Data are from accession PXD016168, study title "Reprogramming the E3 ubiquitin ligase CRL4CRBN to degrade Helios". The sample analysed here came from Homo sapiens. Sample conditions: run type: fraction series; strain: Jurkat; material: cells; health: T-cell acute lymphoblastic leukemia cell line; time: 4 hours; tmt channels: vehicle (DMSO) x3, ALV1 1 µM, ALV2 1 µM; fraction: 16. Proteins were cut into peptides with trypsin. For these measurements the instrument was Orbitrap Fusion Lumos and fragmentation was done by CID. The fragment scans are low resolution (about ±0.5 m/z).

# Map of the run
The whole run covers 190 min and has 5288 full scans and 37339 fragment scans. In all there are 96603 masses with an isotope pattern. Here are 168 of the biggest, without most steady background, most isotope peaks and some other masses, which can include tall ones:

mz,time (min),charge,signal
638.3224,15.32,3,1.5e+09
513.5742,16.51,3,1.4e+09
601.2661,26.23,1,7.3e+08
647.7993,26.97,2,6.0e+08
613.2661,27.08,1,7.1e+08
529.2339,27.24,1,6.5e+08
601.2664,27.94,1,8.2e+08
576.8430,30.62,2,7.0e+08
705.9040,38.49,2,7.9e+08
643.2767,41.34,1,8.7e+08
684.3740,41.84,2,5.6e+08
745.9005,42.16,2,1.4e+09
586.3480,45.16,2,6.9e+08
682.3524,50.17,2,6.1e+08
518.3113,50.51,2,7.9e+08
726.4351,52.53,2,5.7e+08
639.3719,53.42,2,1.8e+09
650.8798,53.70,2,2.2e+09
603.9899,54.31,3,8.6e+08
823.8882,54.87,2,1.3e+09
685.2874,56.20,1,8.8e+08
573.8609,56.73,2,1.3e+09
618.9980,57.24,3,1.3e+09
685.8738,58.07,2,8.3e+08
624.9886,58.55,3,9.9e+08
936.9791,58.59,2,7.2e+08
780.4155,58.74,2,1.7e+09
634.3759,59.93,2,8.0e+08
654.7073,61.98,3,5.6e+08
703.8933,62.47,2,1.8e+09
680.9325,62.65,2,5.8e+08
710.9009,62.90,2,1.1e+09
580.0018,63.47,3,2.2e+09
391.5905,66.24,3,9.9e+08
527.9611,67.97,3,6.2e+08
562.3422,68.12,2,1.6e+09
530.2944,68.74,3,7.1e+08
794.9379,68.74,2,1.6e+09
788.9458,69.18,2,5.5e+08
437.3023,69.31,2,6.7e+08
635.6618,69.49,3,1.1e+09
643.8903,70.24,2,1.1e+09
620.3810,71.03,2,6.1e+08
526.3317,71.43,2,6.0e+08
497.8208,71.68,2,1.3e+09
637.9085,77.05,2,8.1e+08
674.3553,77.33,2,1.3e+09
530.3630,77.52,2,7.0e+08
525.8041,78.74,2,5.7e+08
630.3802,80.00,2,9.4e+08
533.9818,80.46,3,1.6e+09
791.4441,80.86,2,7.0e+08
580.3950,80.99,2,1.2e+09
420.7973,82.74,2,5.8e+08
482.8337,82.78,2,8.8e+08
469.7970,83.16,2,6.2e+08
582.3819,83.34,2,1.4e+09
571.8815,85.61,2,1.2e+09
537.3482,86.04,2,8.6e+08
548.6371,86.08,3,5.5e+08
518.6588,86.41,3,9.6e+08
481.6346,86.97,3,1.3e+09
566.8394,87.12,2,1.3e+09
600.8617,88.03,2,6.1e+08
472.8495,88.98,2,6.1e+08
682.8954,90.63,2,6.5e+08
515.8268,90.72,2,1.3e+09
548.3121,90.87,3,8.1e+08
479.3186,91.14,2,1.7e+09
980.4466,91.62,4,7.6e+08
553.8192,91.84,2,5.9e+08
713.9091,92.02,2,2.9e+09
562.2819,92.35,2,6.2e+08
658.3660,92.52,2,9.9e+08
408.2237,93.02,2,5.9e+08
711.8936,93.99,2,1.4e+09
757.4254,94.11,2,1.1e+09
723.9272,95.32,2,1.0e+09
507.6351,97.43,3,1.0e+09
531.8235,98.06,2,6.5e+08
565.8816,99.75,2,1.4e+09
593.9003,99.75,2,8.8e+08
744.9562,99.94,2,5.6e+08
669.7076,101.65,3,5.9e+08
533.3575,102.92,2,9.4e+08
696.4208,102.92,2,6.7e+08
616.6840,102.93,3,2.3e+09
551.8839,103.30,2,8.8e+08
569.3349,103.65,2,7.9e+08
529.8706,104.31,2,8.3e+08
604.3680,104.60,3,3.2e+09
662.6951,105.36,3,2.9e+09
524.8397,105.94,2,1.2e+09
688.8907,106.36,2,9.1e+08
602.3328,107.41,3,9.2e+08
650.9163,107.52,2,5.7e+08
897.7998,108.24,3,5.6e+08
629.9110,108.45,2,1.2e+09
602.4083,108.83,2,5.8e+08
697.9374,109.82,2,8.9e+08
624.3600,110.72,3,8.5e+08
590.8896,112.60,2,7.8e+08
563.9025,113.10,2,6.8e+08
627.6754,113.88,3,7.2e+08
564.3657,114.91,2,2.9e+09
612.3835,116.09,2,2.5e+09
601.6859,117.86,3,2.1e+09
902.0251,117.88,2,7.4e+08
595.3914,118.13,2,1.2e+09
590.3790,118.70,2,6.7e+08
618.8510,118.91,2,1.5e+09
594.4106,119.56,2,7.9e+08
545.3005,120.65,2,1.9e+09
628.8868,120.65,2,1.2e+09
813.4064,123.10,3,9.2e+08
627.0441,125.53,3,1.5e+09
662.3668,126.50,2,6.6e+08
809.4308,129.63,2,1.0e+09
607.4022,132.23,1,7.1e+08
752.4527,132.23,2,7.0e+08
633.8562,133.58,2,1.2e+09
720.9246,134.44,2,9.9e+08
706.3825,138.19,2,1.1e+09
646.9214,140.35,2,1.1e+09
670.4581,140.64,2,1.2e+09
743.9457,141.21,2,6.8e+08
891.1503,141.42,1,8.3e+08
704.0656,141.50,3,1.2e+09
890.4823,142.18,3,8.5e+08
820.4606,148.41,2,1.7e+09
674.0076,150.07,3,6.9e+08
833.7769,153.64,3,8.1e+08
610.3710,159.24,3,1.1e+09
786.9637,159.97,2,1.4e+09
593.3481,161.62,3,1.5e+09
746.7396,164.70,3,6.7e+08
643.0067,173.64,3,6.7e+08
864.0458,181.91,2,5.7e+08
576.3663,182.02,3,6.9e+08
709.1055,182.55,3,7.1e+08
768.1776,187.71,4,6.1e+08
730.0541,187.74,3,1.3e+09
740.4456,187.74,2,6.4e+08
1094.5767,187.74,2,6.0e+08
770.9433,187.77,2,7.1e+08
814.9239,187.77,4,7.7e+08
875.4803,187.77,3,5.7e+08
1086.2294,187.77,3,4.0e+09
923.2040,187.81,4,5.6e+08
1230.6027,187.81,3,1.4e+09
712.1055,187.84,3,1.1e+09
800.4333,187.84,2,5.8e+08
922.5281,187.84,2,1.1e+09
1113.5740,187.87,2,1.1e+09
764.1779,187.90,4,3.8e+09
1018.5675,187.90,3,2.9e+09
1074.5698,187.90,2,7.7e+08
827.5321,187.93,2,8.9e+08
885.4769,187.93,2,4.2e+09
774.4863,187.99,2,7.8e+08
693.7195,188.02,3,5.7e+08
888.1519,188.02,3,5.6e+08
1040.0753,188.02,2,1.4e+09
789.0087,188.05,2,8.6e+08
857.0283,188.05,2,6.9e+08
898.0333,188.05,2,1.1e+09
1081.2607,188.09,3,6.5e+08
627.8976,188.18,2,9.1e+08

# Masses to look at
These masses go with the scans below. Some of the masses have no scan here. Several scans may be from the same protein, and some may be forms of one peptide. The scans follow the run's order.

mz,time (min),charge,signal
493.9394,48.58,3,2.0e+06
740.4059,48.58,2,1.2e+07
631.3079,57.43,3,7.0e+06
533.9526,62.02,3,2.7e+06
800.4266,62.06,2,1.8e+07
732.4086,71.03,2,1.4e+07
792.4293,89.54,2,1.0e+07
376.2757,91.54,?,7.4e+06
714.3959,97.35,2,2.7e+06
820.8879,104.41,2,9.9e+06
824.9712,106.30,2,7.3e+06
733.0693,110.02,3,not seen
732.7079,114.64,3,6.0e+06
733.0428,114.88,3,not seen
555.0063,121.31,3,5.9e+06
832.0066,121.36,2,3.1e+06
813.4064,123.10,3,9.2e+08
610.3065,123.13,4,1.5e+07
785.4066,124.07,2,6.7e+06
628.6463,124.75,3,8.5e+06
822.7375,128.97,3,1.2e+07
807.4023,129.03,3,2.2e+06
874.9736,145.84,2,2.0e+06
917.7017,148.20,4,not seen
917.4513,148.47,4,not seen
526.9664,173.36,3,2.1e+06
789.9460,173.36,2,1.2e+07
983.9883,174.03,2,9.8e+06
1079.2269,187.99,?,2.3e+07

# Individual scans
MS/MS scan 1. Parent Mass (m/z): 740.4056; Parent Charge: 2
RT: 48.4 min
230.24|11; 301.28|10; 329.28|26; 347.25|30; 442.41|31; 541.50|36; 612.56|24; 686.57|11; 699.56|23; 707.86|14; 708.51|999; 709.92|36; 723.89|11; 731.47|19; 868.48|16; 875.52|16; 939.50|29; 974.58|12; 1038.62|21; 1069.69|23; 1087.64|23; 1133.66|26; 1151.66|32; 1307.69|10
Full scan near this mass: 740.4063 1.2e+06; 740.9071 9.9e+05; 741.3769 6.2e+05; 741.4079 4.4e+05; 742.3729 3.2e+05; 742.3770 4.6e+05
What it could be: {"[TMT6plex]-VLVASATM[Oxidation]DTAR": "99%"}
Assignments:
301.28 a1
347.25 y3
442.41 b2
541.50 b3
612.56 b4
699.56 b5
868.48 y8
939.50 y9
1038.62 y10
1151.66 y11

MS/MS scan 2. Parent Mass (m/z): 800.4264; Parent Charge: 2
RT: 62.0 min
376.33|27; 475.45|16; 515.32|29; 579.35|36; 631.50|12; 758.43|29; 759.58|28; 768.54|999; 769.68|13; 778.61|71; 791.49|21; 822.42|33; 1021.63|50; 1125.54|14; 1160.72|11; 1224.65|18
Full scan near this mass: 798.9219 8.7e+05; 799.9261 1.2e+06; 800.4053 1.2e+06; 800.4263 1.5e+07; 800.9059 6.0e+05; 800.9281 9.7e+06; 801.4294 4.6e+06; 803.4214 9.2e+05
What it could be: {"[TMT6plex]-SM[Oxidation]DQDFGVVK[TMT6plex]": "99%"}
Assignments:
376.33 y1
475.45 y2
579.35 b3
631.50 y4
778.61 y5
791.49 parent-H2O++
822.42 b5
1021.63 y7
1125.54 b8
1224.65 b9

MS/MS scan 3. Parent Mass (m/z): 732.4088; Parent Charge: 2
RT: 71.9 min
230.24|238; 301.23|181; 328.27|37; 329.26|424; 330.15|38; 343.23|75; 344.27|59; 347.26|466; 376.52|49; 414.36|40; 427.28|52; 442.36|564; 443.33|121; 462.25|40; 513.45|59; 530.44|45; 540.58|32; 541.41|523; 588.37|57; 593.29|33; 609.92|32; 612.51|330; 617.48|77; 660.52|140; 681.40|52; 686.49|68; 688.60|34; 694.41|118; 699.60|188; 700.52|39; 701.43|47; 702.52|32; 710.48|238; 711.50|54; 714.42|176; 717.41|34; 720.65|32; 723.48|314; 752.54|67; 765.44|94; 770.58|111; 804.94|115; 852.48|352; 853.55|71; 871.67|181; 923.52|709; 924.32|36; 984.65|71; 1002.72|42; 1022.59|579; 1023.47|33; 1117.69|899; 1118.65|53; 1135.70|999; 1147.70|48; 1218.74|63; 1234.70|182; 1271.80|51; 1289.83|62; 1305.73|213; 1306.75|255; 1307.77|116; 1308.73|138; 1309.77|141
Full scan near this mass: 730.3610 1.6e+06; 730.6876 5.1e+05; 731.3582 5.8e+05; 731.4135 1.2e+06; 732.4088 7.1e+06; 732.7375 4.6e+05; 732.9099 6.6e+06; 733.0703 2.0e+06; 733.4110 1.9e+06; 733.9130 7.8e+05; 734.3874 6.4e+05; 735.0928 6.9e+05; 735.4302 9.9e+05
Relative to scan 1, the neutral mass is about 15.99 Da lighter. Shared peaks include that scan's b2, b3, b4, b5 and y3. Shifted by that mass: scan 1's y8 to 852.48, y9 to 923.52, y10 to 1022.59, y11 to 1135.70.
What it could be: {"[TMT6plex]-VLVASATMDTAR": "99%"}
Assignments:
301.23 a1
329.26 b1
347.26 y3
414.36 a2
442.36 b2
443.33 b2 isotope
513.45 a3
541.41 b3
593.29 y5
612.51 b4
681.40 b5-H2O
694.41 y6
699.60 b5
700.52 b5 isotope
723.48 parent-H2O++
752.54 b6-H2O
765.44 y7
770.58 b6
852.48 y8
871.67 b7
923.52 y9
924.32 y9 isotope
984.65 b8-H2O
1002.72 b8
1022.59 y10
1023.47 y10 isotope
1117.69 b9
1135.70 y11
1218.74 b10
1271.80 b11-H2O
1289.83 b11

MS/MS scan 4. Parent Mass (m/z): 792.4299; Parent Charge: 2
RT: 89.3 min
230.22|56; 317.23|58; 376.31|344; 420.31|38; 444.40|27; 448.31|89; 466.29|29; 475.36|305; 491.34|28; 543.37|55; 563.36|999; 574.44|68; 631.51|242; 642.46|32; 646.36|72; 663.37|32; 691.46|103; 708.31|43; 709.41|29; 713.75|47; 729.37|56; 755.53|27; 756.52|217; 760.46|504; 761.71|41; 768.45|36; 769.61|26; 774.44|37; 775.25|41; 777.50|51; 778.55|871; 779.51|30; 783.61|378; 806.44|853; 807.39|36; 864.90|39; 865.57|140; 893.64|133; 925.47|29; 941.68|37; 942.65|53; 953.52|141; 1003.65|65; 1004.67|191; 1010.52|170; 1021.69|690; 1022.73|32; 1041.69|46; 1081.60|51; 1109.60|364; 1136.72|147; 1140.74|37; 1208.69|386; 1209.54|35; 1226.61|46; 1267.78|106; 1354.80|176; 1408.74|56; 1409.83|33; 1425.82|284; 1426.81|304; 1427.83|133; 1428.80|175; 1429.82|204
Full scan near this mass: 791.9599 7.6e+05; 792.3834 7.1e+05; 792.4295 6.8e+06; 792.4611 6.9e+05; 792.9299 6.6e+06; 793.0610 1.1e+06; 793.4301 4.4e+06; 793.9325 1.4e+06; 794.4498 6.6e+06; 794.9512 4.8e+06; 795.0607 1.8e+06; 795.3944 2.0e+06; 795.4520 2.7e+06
Relative to scan 2, the neutral mass is about 15.99 Da lighter. The peaks in common include scan 2's y1, y2, y4, y5 and y7. Shifted by that mass: that scan's b3 to 563.36, b5 to 806.44, b8 to 1109.60, b9 to 1208.69.
What it could be: {"[TMT6plex]-SMDQDFGVVK[TMT6plex]": "99%"}
Assignments:
317.23 b1
376.31 y1
420.31 a2
448.31 b2
475.36 y2
563.36 b3
574.44 y3
631.51 y4
663.37 a4
691.46 b4
778.55 y5
779.51 y5 isotope
783.61 parent-H2O++
806.44 b5
807.39 b5 isotope
893.64 y6
925.47 a6
953.52 b6
1003.65 y7-H2O
1004.67 y7-NH3
1010.52 b7
1021.69 y7
1022.73 y7 isotope
1081.60 a8
1109.60 b8
1136.72 y8
1208.69 b9
1209.54 b9 isotope
1267.78 y9

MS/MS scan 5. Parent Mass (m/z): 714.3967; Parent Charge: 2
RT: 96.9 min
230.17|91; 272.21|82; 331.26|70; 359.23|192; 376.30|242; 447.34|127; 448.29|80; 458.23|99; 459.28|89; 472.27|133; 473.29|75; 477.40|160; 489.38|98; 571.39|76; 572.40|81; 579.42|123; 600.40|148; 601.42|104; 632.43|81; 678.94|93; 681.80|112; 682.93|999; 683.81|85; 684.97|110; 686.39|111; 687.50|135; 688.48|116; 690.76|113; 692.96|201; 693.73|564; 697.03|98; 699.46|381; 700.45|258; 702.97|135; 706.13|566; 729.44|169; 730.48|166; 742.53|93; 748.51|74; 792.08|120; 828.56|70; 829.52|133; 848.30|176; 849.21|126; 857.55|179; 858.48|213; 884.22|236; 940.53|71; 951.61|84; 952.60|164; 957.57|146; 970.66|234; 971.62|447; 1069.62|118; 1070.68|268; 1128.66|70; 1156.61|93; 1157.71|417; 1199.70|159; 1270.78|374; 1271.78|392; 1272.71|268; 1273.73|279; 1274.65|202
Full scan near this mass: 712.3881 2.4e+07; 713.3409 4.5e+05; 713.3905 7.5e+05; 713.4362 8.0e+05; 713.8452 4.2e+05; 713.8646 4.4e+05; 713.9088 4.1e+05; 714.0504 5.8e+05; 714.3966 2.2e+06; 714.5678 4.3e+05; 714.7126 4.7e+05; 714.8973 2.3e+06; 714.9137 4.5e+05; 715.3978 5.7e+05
What it could be: {"[TMT6plex]-ELQEQLWPR": "99%"}
Assignments:
272.21 y2
331.26 a1
359.23 b1
458.23 y3
472.27 b2
571.39 y4
572.40 a3
600.40 b3
699.46 y5
729.44 b4
828.56 y6
829.52 a5
857.55 b5
952.60 b6-H2O
970.66 b6
1069.62 y8
1128.66 a7
1156.61 b7

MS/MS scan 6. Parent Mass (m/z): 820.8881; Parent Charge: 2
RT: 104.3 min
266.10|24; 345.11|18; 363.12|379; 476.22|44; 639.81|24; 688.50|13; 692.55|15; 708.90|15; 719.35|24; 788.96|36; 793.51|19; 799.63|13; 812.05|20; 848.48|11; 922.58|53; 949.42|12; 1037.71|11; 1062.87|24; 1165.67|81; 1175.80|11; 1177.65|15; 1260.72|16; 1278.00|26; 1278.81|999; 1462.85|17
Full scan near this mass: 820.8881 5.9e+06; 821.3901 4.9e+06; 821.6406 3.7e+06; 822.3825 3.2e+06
What it could be: {"[TMT6plex]-YADLTEDQLPSC[Carbamidomethyl]": "99%"}
Assignments:
266.10 y2
363.12 y3
476.22 y4
719.35 y6
793.51 b5
922.58 b6
1062.87 y9
1165.67 b8
1260.72 b9-H2O
1278.81 b9
1462.85 b11

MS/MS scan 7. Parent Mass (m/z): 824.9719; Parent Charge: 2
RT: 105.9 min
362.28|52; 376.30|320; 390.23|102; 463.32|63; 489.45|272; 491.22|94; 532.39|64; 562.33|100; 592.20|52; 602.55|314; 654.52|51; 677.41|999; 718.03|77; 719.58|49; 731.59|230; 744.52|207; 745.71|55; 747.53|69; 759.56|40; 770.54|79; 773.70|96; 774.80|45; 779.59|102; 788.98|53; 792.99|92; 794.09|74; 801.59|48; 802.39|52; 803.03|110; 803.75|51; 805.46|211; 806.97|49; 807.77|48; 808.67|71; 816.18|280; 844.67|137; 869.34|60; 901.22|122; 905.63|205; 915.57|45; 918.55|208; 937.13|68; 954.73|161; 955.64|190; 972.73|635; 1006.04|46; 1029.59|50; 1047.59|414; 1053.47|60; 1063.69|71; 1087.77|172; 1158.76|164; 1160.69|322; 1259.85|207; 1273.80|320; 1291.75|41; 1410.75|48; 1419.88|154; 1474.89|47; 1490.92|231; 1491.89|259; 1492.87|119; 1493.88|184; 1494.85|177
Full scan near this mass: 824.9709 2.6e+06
What it could be: {"[TMT6plex]-C[Carbamidomethyl]TADQLEILK[TMT6plex]": "99%"}
Assignments:
362.28 a1
376.30 y1
390.23 b1
463.32 a2
489.45 y2
491.22 b2
562.33 b3
602.55 y3
677.41 b4
731.59 y4
805.46 b5
816.18 parent-H2O++
844.67 y5
918.55 b6
954.73 y6-H2O
955.64 y6-NH3
972.73 y6
1029.59 b7-H2O
1047.59 b7
1087.77 y7
1158.76 y8
1160.69 b8
1259.85 y9
1273.80 b9

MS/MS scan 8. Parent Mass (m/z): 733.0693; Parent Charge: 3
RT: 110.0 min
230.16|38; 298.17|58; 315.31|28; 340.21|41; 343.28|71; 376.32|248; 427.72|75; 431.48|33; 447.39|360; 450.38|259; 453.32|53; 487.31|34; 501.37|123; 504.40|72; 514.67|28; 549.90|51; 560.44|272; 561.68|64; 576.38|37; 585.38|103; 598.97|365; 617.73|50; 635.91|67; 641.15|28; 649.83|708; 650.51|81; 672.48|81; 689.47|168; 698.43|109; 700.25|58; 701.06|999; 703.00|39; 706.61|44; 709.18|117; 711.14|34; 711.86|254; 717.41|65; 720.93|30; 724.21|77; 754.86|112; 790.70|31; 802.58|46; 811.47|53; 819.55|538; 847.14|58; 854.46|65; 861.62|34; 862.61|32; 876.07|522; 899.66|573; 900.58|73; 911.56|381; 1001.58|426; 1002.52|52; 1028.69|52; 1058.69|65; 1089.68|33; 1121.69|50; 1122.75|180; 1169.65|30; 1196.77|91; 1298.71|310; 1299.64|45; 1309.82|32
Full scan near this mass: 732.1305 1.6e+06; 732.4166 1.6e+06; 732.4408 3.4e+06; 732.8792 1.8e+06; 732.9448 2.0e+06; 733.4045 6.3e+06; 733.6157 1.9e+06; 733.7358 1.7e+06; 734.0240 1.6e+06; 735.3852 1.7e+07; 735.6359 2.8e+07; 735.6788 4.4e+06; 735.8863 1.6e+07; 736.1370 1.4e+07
What it could be: {"[TMT6plex]-HETEQFPAEPLELAK[TMT6plex]": "99%"}
Assignments:
376.32 y1
447.39 y2
450.38 y6++
501.37 b6++
549.90 b7++
560.44 y3
576.38 b8-H2O++
585.38 b8++
598.97 y9++
649.83 b9++
672.48 y10++ or y4-NH3
689.47 y4
698.43 b10++ or a4
754.86 b11++
802.58 y5
819.55 b12++
854.46 b5
876.07 b13++
899.66 y6
900.58 y6 isotope
911.56 b14++
1001.58 b6
1002.52 b6 isotope
1028.69 y7
1169.65 b8
1196.77 y9
1298.71 b9
1299.64 b9 isotope

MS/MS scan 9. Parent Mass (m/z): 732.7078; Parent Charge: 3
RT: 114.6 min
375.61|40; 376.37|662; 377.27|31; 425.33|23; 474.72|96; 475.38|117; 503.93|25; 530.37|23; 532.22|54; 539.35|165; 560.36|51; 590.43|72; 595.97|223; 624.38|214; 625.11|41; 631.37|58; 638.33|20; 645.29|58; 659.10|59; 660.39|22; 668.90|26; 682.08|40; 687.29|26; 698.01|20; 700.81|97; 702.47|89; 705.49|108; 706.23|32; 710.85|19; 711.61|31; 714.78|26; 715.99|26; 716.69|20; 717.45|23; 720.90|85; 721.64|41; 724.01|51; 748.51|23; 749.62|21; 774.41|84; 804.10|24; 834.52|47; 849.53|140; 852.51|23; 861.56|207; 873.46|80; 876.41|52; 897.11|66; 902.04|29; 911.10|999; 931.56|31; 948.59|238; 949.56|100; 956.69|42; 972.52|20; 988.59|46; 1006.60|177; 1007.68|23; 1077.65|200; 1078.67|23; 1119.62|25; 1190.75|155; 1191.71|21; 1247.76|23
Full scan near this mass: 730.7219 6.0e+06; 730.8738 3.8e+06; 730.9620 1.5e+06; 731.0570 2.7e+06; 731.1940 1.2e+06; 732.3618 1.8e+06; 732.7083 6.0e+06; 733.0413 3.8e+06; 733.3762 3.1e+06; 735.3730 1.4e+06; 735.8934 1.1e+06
What it could be: {"[TMT6plex]-EEQM[Oxidation]SVQGIC[Carbamidomethyl]ADQVK[TMT6plex]": "85%", "[TMT6plex]-EEQM[Oxidation]SVQIGC[Carbamidomethyl]ADQVK[TMT6plex]": "10%"}
Two adjacent residues could be the other way round.
Assignments (best match):
376.37 y1
377.27 y1 isotope
475.38 y2
530.37 b7-H2O++
539.35 b7++
560.36 y8++
624.38 y9++ or b9++
717.45 y11++
861.56 b13++
911.10 b14++
949.56 y6 or b6
1077.65 b7
1078.67 b7 isotope
1119.62 y8

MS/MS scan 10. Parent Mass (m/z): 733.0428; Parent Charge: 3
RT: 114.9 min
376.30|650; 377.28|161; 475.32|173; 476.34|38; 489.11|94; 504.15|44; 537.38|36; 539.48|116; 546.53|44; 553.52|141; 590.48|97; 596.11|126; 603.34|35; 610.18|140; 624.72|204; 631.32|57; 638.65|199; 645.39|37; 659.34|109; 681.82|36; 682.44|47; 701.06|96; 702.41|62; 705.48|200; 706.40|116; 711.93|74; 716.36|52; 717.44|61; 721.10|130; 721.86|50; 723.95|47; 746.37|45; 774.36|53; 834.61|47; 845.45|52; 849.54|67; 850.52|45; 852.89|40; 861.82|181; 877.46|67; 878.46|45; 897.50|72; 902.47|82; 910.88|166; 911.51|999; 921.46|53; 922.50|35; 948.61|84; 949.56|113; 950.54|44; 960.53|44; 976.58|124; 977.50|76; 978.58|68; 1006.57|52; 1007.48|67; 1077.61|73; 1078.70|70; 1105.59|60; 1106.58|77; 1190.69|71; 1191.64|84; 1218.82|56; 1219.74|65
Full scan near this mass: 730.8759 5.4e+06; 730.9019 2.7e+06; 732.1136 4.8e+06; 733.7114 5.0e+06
What it could be: {"[TMT6plex]-EEQM[Oxidation]SVQGIC[Carbamidomethyl]ADQVK[TMT6plex] selected as M+1": "75%", "other": "25%"}
Assignments:
376.30 y1
377.28 y1 isotope
475.32 y2
476.34 y2 isotope
539.48 b7++
603.34 y3
624.72 y9++ or b9++
717.44 y11++
746.37 b4-NH3
861.82 b13++
949.56 y6 or b6
1077.61 b7

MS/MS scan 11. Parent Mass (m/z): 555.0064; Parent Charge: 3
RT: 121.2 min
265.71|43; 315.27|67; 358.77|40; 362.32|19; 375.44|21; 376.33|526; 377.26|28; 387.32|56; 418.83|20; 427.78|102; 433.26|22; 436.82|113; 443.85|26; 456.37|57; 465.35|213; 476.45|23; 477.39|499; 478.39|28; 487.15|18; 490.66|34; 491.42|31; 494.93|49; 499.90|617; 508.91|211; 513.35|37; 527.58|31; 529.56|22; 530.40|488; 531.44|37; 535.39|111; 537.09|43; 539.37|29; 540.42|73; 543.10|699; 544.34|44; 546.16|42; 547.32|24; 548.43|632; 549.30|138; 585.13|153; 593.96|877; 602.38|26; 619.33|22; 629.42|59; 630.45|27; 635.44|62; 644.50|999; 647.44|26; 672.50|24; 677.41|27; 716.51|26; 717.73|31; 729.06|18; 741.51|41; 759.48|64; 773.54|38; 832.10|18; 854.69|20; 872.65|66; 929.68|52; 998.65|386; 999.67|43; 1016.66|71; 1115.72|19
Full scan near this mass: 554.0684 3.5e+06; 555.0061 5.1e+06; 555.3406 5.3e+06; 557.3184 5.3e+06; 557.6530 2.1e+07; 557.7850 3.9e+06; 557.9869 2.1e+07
What it could be: {"[TMT6plex]-LIESSLGSVATK[TMT6plex]": "99%"}
Assignments:
315.27 a1
376.33 y1
377.26 y1 isotope
427.78 b6-H2O++
436.82 b6++
456.37 b2
465.35 b7++
477.39 y2
478.39 y2 isotope
499.90 b8-H2O++
508.91 b8++
530.40 y3-H2O
531.44 y3-H2O isotope
548.43 y3
549.30 y3 isotope
585.13 b10-H2O++
593.96 b10++
629.42 y4-H2O
644.50 b11++
647.44 y4
672.50 b4
716.51 y5-H2O
741.51 b5-H2O
759.48 b5
773.54 y6-H2O
872.65 b6
929.68 b7
998.65 b8-H2O
999.67 b8-H2O isotope
1016.66 b8
1115.72 b9

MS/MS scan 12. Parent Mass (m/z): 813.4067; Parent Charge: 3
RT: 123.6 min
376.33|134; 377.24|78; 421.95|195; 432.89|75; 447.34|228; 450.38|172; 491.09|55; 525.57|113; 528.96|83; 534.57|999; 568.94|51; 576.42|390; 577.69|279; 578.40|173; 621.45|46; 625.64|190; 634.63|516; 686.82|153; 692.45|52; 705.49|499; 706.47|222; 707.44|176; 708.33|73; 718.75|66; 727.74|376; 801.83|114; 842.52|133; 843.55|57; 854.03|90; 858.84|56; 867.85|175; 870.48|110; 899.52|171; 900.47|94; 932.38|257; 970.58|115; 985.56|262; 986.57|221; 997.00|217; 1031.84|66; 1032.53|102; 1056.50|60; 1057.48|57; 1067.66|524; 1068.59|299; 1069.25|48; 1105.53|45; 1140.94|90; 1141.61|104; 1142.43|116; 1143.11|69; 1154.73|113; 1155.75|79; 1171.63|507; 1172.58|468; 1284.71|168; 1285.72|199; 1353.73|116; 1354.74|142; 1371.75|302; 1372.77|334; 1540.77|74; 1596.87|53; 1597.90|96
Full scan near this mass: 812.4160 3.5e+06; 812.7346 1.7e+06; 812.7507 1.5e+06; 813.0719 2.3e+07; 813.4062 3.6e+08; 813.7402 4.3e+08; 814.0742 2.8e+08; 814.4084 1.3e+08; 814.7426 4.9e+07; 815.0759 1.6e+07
What it could be: {"[TMT6plex]-FSGWYDADLSPAGHEEAK[TMT6plex]": "99%"}
Assignments:
376.33 y1
421.95 y5++
447.34 y2
450.38 y6++
528.96 b7++
534.57 y8++
568.94 y9-H2O++
576.42 y3
625.64 y10-H2O++
634.63 y10++
686.82 b10++
705.49 y4
706.47 y4 isotope
727.74 y12++
842.52 y5
843.55 y5 isotope
867.85 b14++
870.48 b5
899.52 y6
900.47 y6 isotope
932.38 b15++
970.58 y7
985.56 b6
1056.50 b7
1067.66 y8
1068.59 y8 isotope
1154.73 y9
1155.75 y9 isotope
1171.63 b8
1172.58 b8 isotope
1284.71 b9
1353.73 b10-H2O
1371.75 b10
1596.87 b13

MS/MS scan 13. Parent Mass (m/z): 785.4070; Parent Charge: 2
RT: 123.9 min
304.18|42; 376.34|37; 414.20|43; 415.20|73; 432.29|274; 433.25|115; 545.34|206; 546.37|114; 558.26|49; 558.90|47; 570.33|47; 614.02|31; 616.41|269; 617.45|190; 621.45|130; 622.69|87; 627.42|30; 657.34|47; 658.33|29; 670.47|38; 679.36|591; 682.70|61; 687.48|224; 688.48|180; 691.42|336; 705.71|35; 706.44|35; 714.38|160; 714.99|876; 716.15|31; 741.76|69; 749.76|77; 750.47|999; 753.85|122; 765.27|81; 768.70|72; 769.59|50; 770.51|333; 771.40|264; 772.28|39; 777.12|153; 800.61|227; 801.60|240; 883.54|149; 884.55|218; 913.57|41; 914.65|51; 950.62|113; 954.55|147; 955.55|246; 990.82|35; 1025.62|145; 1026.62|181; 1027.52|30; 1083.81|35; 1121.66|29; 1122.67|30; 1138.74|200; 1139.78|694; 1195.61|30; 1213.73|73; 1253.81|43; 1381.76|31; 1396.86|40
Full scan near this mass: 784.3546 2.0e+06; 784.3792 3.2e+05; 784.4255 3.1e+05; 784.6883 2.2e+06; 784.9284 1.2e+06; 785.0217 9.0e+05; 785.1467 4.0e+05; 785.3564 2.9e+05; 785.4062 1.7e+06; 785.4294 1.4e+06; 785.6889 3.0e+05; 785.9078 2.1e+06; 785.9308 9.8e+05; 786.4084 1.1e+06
What it could be: {"[Acetyl]-M[Oxidation]QNPQILAALQER": "99%"}
Assignments:
304.18 y2
414.20 b3-H2O
415.20 b3-NH3
432.29 b3 or y3
545.34 y4
616.41 y5
657.34 b5
670.47 y6-NH3
687.48 y6
770.51 b6
800.61 y7
883.54 b7
913.57 y8
954.55 b8
1025.62 b9
1138.74 y10

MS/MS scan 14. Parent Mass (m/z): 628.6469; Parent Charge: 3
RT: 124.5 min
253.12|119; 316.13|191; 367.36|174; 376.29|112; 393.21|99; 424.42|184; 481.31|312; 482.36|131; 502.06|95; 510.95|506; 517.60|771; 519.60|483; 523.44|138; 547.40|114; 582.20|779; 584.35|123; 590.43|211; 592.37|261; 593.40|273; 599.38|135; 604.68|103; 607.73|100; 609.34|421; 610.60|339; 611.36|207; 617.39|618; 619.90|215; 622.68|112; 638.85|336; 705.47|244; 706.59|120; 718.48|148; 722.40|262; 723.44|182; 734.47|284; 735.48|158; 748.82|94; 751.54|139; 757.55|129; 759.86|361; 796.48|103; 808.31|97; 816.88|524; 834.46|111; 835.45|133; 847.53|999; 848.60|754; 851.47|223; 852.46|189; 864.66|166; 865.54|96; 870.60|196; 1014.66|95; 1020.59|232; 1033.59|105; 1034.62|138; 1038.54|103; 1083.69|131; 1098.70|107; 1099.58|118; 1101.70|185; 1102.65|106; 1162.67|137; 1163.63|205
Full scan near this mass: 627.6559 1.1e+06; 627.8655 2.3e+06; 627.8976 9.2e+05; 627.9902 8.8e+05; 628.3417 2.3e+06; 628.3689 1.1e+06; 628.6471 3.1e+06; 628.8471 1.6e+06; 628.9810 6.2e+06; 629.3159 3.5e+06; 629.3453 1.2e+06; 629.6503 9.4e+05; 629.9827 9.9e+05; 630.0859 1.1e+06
What it could be: unknown

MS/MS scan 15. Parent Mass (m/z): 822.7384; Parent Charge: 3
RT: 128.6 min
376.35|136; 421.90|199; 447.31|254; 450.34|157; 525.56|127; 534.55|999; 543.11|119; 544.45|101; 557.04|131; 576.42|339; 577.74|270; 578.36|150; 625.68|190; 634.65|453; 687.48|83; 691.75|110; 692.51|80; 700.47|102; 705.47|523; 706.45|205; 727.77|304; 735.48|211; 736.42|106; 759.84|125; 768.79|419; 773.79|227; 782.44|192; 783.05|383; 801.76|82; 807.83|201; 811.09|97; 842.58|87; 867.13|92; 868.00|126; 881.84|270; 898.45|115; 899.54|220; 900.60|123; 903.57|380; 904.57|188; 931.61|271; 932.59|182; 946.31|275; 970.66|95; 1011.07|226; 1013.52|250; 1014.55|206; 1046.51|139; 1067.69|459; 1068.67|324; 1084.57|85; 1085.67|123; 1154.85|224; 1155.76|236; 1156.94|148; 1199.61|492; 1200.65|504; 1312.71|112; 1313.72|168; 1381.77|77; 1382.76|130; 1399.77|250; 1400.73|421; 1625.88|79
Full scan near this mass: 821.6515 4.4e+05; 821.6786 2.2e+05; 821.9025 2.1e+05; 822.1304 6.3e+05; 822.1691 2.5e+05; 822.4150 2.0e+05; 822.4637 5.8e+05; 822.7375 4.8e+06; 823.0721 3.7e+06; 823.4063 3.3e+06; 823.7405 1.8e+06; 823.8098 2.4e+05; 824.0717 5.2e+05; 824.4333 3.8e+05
Relative to scan 12, this peptide measures about 28.00 Da heavier. The peaks in common include that scan's y5++, y6, y6++, y7, y8, y8++, y10++ and y12++. Shifted by that mass: scan 12's b5 to 898.45, b6 to 1013.52, b7 to 1084.57, b8 to 1199.61, b9 to 1312.71.
What it could be: {"[TMT6plex]-FS[Formyl]GWYDADLSPAGHEEAK[TMT6plex]": "85%", "other": "15%"}
Assignments:
376.35 y1
421.90 y5++
447.31 y2
450.34 y6++
534.55 y8++
576.42 y3
634.65 y10++
687.48 y4-H2O
700.47 b10++
705.47 y4
706.45 y4 isotope
727.77 y12++
735.48 b4
736.42 b4 isotope
842.58 y5
881.84 b14++
898.45 b5
899.54 y6
900.60 y6 isotope
946.31 b15++
970.66 y7
1013.52 b6
1014.55 b6 isotope
1067.69 y8
1068.67 y8 isotope
1084.57 b7
1199.61 b8
1312.71 b9
1381.77 b10-H2O
1382.76 y11
1399.77 b10

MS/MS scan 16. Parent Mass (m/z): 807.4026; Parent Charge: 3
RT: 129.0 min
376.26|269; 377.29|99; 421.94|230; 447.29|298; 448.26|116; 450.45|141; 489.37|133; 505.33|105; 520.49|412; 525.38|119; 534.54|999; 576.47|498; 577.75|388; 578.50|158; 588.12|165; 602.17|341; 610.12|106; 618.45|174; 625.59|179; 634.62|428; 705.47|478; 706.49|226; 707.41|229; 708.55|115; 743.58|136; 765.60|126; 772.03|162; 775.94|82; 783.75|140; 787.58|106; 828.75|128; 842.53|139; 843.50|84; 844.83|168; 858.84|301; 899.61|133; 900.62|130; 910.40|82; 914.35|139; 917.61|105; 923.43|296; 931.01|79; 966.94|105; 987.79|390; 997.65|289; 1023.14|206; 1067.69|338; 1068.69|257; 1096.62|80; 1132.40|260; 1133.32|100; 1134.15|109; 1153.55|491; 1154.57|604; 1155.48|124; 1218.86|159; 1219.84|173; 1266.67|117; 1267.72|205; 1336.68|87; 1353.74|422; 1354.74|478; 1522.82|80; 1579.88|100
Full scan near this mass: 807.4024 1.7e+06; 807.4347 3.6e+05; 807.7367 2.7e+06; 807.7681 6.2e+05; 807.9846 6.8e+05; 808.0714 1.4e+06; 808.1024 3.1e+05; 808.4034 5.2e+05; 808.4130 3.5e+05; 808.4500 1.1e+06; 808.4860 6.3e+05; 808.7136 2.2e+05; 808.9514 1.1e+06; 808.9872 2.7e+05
What it could be: {"[TMT6plex]-FSGWYDAD[Dehydrated]LSPAGHEEAK[TMT6plex]": "45%", "[TMT6plex]-FSGWYD[Dehydrated]ADLSPAGHEEAK[TMT6plex]": "40%"}
The doubt is over which residue is modified.
Assignments (best match):
376.26 y1
421.94 y5++
447.29 y2
448.26 y2 isotope
450.45 y6++
534.54 y8++
576.47 y3
577.75 y9++
634.62 y10++
705.47 y4
706.49 y4 isotope
707.41 b4
708.55 b4 isotope
775.94 y13++
842.53 y5
843.50 y5 isotope
858.84 b14++
899.61 y6
987.79 b16++
1067.69 y8
1068.69 y8 isotope
1153.55 b8
1154.57 y9
1155.48 y9 isotope
1266.67 b9
1267.72 y10
1353.74 b10

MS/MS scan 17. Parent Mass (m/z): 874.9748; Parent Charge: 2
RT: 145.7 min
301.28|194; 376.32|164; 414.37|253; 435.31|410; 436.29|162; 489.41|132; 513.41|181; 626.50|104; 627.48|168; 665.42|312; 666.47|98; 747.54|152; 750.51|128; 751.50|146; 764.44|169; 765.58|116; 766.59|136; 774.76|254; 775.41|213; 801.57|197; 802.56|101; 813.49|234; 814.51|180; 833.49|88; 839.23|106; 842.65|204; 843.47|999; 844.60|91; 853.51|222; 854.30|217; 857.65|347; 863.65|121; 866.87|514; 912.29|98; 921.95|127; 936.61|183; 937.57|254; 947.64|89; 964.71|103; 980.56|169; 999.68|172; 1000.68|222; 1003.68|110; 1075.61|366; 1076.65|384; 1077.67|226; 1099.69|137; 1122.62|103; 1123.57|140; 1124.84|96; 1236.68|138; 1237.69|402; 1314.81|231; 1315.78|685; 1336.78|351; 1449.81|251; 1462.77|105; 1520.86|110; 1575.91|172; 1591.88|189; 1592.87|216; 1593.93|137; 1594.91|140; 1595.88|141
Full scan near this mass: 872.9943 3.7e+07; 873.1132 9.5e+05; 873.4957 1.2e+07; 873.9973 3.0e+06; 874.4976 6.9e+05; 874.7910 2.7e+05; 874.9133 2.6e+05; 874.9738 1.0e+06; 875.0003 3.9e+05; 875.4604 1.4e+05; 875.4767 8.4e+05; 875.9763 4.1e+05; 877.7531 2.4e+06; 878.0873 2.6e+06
What it could be: {"[TMT6plex]-ALVNGEGEVTDFLR": "99%"}
Assignments:
301.28 b1
414.37 b2
435.31 y3
436.29 y3 isotope
513.41 b3
627.48 b4
750.51 y6
813.49 b6
853.51 b7-NH3
866.87 parent-NH3++
936.61 y8
999.68 b8
1122.62 y10
1236.68 y11
1314.81 b11

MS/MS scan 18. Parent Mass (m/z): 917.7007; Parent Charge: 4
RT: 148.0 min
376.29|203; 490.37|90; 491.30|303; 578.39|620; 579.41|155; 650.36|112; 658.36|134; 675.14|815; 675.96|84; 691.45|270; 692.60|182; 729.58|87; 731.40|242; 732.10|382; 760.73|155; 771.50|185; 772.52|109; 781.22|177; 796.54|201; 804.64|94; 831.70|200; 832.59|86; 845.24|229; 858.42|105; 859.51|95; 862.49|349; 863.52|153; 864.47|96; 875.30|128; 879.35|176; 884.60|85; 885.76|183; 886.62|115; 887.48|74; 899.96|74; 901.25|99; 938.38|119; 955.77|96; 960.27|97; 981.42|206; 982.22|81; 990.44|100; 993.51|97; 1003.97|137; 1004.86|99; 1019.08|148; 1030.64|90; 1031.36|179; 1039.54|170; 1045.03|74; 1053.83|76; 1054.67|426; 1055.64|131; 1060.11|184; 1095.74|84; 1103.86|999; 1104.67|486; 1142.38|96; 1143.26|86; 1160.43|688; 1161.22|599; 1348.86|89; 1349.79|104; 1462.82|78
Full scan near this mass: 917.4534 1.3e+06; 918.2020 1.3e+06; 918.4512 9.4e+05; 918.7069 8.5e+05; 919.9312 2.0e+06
What it could be: {"[TMT6plex]-ALGC[Carbamidomethyl]C[Carbamidomethyl]APSC[Carbamidomethyl]Q[Deamidated]QGAASTEGAVLPSSSDALLSDK[TMT6plex]": "35%", "[TMT6plex]-ALGC[Carbamidomethyl]C[Carbamidomethyl]APSC[Carbamidomethyl]QQ[Deamidated]GAASTEGAVLPSSSDALLSDK[TMT6plex]": "35%", "[TMT6plex]-ALGC[Carbamidomethyl]C[Carbamidomethyl]APSC[Carbamidomethyl]QQGAASTEGAVLPSSSDALLSDK[TMT6plex] selected as M+1": "20%", "other": "10%"}
Assignments (best match):
376.29 y1
491.30 y2
578.39 y3
579.41 y3 isotope
675.14 y11++
691.45 y4
731.40 y12++
804.64 y5
845.24 y15++
862.49 b6
863.52 b6 isotope
960.27 y17++
981.42 b17-H2O++
990.44 b17++ or y7
1019.08 b18++
1039.54 y19++
1054.67 b19++
1103.86 b20++
1160.43 b21++
1348.86 y11

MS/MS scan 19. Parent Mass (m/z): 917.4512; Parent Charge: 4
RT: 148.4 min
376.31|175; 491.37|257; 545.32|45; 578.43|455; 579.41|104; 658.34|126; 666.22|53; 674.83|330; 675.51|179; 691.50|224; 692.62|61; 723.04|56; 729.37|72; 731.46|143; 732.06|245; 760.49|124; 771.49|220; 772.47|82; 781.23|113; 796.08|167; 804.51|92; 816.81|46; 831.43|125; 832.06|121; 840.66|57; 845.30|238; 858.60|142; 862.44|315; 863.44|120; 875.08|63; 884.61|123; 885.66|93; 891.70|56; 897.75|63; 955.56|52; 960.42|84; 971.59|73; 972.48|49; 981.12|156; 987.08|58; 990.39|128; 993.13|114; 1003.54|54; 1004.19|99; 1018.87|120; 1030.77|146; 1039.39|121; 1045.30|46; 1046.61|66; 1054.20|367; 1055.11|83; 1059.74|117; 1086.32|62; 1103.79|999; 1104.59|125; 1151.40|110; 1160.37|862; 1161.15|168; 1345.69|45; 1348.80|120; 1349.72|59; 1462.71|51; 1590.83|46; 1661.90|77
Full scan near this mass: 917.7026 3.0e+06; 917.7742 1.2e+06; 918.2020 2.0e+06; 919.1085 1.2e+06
What it could be: {"[TMT6plex]-ALGC[Carbamidomethyl]C[Carbamidomethyl]APSC[Carbamidomethyl]QQGAASTEGAVLPSSSDALLSDK[TMT6plex]": "99%"}
Assignments:
376.31 y1
491.37 y2
578.43 y3
579.41 y3 isotope
674.83 y11++
691.50 y4
692.62 y4 isotope
731.46 y12++
760.49 b12++
781.23 y13++
796.08 b13++
804.51 y5
831.43 b14++
845.30 y15++
858.60 y6-NH3
862.44 b6
863.44 b6 isotope
960.42 y17++
981.12 b17-H2O++
1003.54 y18++
1018.87 b18++
1039.39 y19++
1046.61 b8
1054.20 b19++
1103.79 b20++
1160.37 b21++
1345.69 y25-H2O++
1348.80 y11
1349.72 y11 isotope
1462.71 b11
1590.83 b13
1661.90 b14

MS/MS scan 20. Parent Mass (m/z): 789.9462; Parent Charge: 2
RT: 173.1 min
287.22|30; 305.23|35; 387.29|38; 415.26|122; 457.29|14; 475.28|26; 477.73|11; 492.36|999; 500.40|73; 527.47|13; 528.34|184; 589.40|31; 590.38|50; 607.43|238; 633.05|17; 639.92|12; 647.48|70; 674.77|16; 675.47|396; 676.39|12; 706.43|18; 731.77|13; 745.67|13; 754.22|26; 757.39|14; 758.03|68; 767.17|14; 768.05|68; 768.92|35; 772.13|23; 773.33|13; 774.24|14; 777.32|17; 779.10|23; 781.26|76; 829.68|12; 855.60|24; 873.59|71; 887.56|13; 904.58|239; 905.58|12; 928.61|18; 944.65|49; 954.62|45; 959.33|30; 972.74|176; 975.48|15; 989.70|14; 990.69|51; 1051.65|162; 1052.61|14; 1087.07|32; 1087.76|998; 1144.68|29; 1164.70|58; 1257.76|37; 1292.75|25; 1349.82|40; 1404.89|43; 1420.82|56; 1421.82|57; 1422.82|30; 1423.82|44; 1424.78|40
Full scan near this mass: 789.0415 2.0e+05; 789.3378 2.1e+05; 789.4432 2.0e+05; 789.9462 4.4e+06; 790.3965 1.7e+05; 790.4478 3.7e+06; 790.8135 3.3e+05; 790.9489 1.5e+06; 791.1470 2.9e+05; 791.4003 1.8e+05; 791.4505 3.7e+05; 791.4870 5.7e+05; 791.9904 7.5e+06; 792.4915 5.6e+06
What it could be: {"[TMT6plex]-GQIFPTVN[Deamidated]GLFR": "99%"}
Assignments:
287.22 b1
305.23 y2-NH3
387.29 a2
415.26 b2
475.28 y4-NH3
492.36 y4
500.40 a3
528.34 b3
589.40 y5-H2O
590.38 y5-NH3
607.43 y5
647.48 a4
675.47 b4
676.39 b4 isotope
781.26 parent-H2O++
855.60 b6-H2O
873.59 b6
904.58 y8
905.58 y8 isotope
944.65 a7
954.62 b7-H2O
972.74 b7
1051.65 y9
1052.61 y9 isotope
1087.76 b8
1144.68 b9
1164.70 y10
1257.76 b10
1292.75 y11
1404.89 b11

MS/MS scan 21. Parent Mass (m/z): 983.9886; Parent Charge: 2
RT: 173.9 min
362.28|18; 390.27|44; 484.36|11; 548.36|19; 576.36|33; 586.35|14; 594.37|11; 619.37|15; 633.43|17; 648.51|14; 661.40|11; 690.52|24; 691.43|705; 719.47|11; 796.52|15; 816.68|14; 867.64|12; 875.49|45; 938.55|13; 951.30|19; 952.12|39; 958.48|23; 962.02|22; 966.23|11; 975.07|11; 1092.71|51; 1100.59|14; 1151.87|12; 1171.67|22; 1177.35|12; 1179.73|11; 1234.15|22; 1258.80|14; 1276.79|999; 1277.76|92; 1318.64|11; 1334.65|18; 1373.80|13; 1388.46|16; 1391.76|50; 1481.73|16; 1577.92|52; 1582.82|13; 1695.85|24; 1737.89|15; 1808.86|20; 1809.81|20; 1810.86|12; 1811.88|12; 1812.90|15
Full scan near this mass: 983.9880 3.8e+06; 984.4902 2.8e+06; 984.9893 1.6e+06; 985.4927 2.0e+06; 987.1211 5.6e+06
What it could be: {"[TMT6plex]-C[Carbamidomethyl]WDPSPQAYFTLPR": "99%"}
Assignments:
390.27 b1
576.36 b2
633.43 y5
691.43 b3
796.52 y6
875.49 b5
1092.71 y9
1100.59 b7
1171.67 b8
1276.79 y11
1277.76 y11 isotope
1334.65 b9
1391.76 y12
1481.73 b10
1577.92 y13
1582.82 b11
1695.85 b12

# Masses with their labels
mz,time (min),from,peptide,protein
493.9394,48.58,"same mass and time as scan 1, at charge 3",[TMT6plex]-VLVASATM[Oxidation]DTAR,DHX16
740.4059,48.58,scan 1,[TMT6plex]-VLVASATM[Oxidation]DTAR,DHX16
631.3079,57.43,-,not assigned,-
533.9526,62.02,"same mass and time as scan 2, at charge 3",[TMT6plex]-SM[Oxidation]DQDFGVVK[TMT6plex],DVL2 (or a close relative)
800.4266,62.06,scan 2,[TMT6plex]-SM[Oxidation]DQDFGVVK[TMT6plex],DVL2 (or a close relative)
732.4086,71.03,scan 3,[TMT6plex]-VLVASATMDTAR,DHX16
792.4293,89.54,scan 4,[TMT6plex]-SMDQDFGVVK[TMT6plex],DVL2 (or a close relative)
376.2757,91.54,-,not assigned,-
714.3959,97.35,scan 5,[TMT6plex]-ELQEQLWPR,SKI
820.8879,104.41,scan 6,[TMT6plex]-YADLTEDQLPSC[Carbamidomethyl],PGAM1
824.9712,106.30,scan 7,[TMT6plex]-C[Carbamidomethyl]TADQLEILK[TMT6plex],SKI
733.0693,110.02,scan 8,[TMT6plex]-HETEQFPAEPLELAK[TMT6plex],SUPT6H
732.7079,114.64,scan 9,[TMT6plex]-EEQM[Oxidation]SVQGIC[Carbamidomethyl]ADQVK[TMT6plex],EPG5
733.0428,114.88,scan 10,[TMT6plex]-EEQM[Oxidation]SVQGIC[Carbamidomethyl]ADQVK[TMT6plex] selected as M+1 (uncertain),"EPG5, if the peptide is right"
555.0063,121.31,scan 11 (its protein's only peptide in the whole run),[TMT6plex]-LIESSLGSVATK[TMT6plex],PIK3C2B (rests on one peptide)
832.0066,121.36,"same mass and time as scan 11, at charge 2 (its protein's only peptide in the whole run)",[TMT6plex]-LIESSLGSVATK[TMT6plex],PIK3C2B (rests on one peptide)
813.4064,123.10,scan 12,[TMT6plex]-FSGWYDADLSPAGHEEAK[TMT6plex],PGAM1
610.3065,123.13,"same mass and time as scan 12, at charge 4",[TMT6plex]-FSGWYDADLSPAGHEEAK[TMT6plex],PGAM1
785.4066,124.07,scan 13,[Acetyl]-M[Oxidation]QNPQILAALQER,NAP1L1
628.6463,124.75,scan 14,not assigned,-
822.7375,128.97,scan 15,[TMT6plex]-FS[Formyl]GWYDADLSPAGHEEAK[TMT6plex],PGAM1
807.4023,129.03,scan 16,[TMT6plex]-FSGWYDAD[Dehydrated]LSPAGHEEAK[TMT6plex] (site uncertain),PGAM1
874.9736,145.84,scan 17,[TMT6plex]-ALVNGEGEVTDFLR,SUPT6H
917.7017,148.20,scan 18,[TMT6plex]-ALGC[Carbamidomethyl]C[Carbamidomethyl]APSC[Carbamidomethyl]Q[Deamidated]QGAASTEGAVLPSSSDALLSDK[TMT6plex] (modification uncertain),EPG5
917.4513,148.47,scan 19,[TMT6plex]-ALGC[Carbamidomethyl]C[Carbamidomethyl]APSC[Carbamidomethyl]QQGAASTEGAVLPSSSDALLSDK[TMT6plex],EPG5
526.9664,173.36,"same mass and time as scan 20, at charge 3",[TMT6plex]-GQIFPTVN[Deamidated]GLFR,SUPT6H
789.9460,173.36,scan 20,[TMT6plex]-GQIFPTVN[Deamidated]GLFR,SUPT6H
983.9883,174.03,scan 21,[TMT6plex]-C[Carbamidomethyl]WDPSPQAYFTLPR,DVL2
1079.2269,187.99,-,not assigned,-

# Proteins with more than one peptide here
- Scans 2, 4 and 21: 2 peptides of Segment polarity protein dishevelled homolog DVL-2 (DVL2, O14641). These scans cover residues 59-68 and 354-367 of its 736 residues. 1 of the peptides could also come from a close relative.
- Scans 5 and 7: 2 peptides of Ski oncogene (SKI, P12755). These scans cover residues 153-162 and 704-712 of its 728 residues.
- Scans 6, 12, 15 and 16: 2 peptides of Phosphoglycerate mutase 1 (PGAM1, P18669). These scans cover residues 22-39 and 142-153 of its 254 residues.
- Scans 8, 17 and 20: 3 peptides of Transcription elongation factor SPT6 (SUPT6H, Q7KZ85). These scans cover residues 557-571, 797-810 and 1498-1509 of its 1726 residues.
- Scans 9, 18 and 19: 2 peptides of Ectopic P granules protein 5 homolog (EPG5, Q9HCE0). These scans cover residues 330-344 and 1857-1888 of its 2579 residues. Scan 10 may belong here too.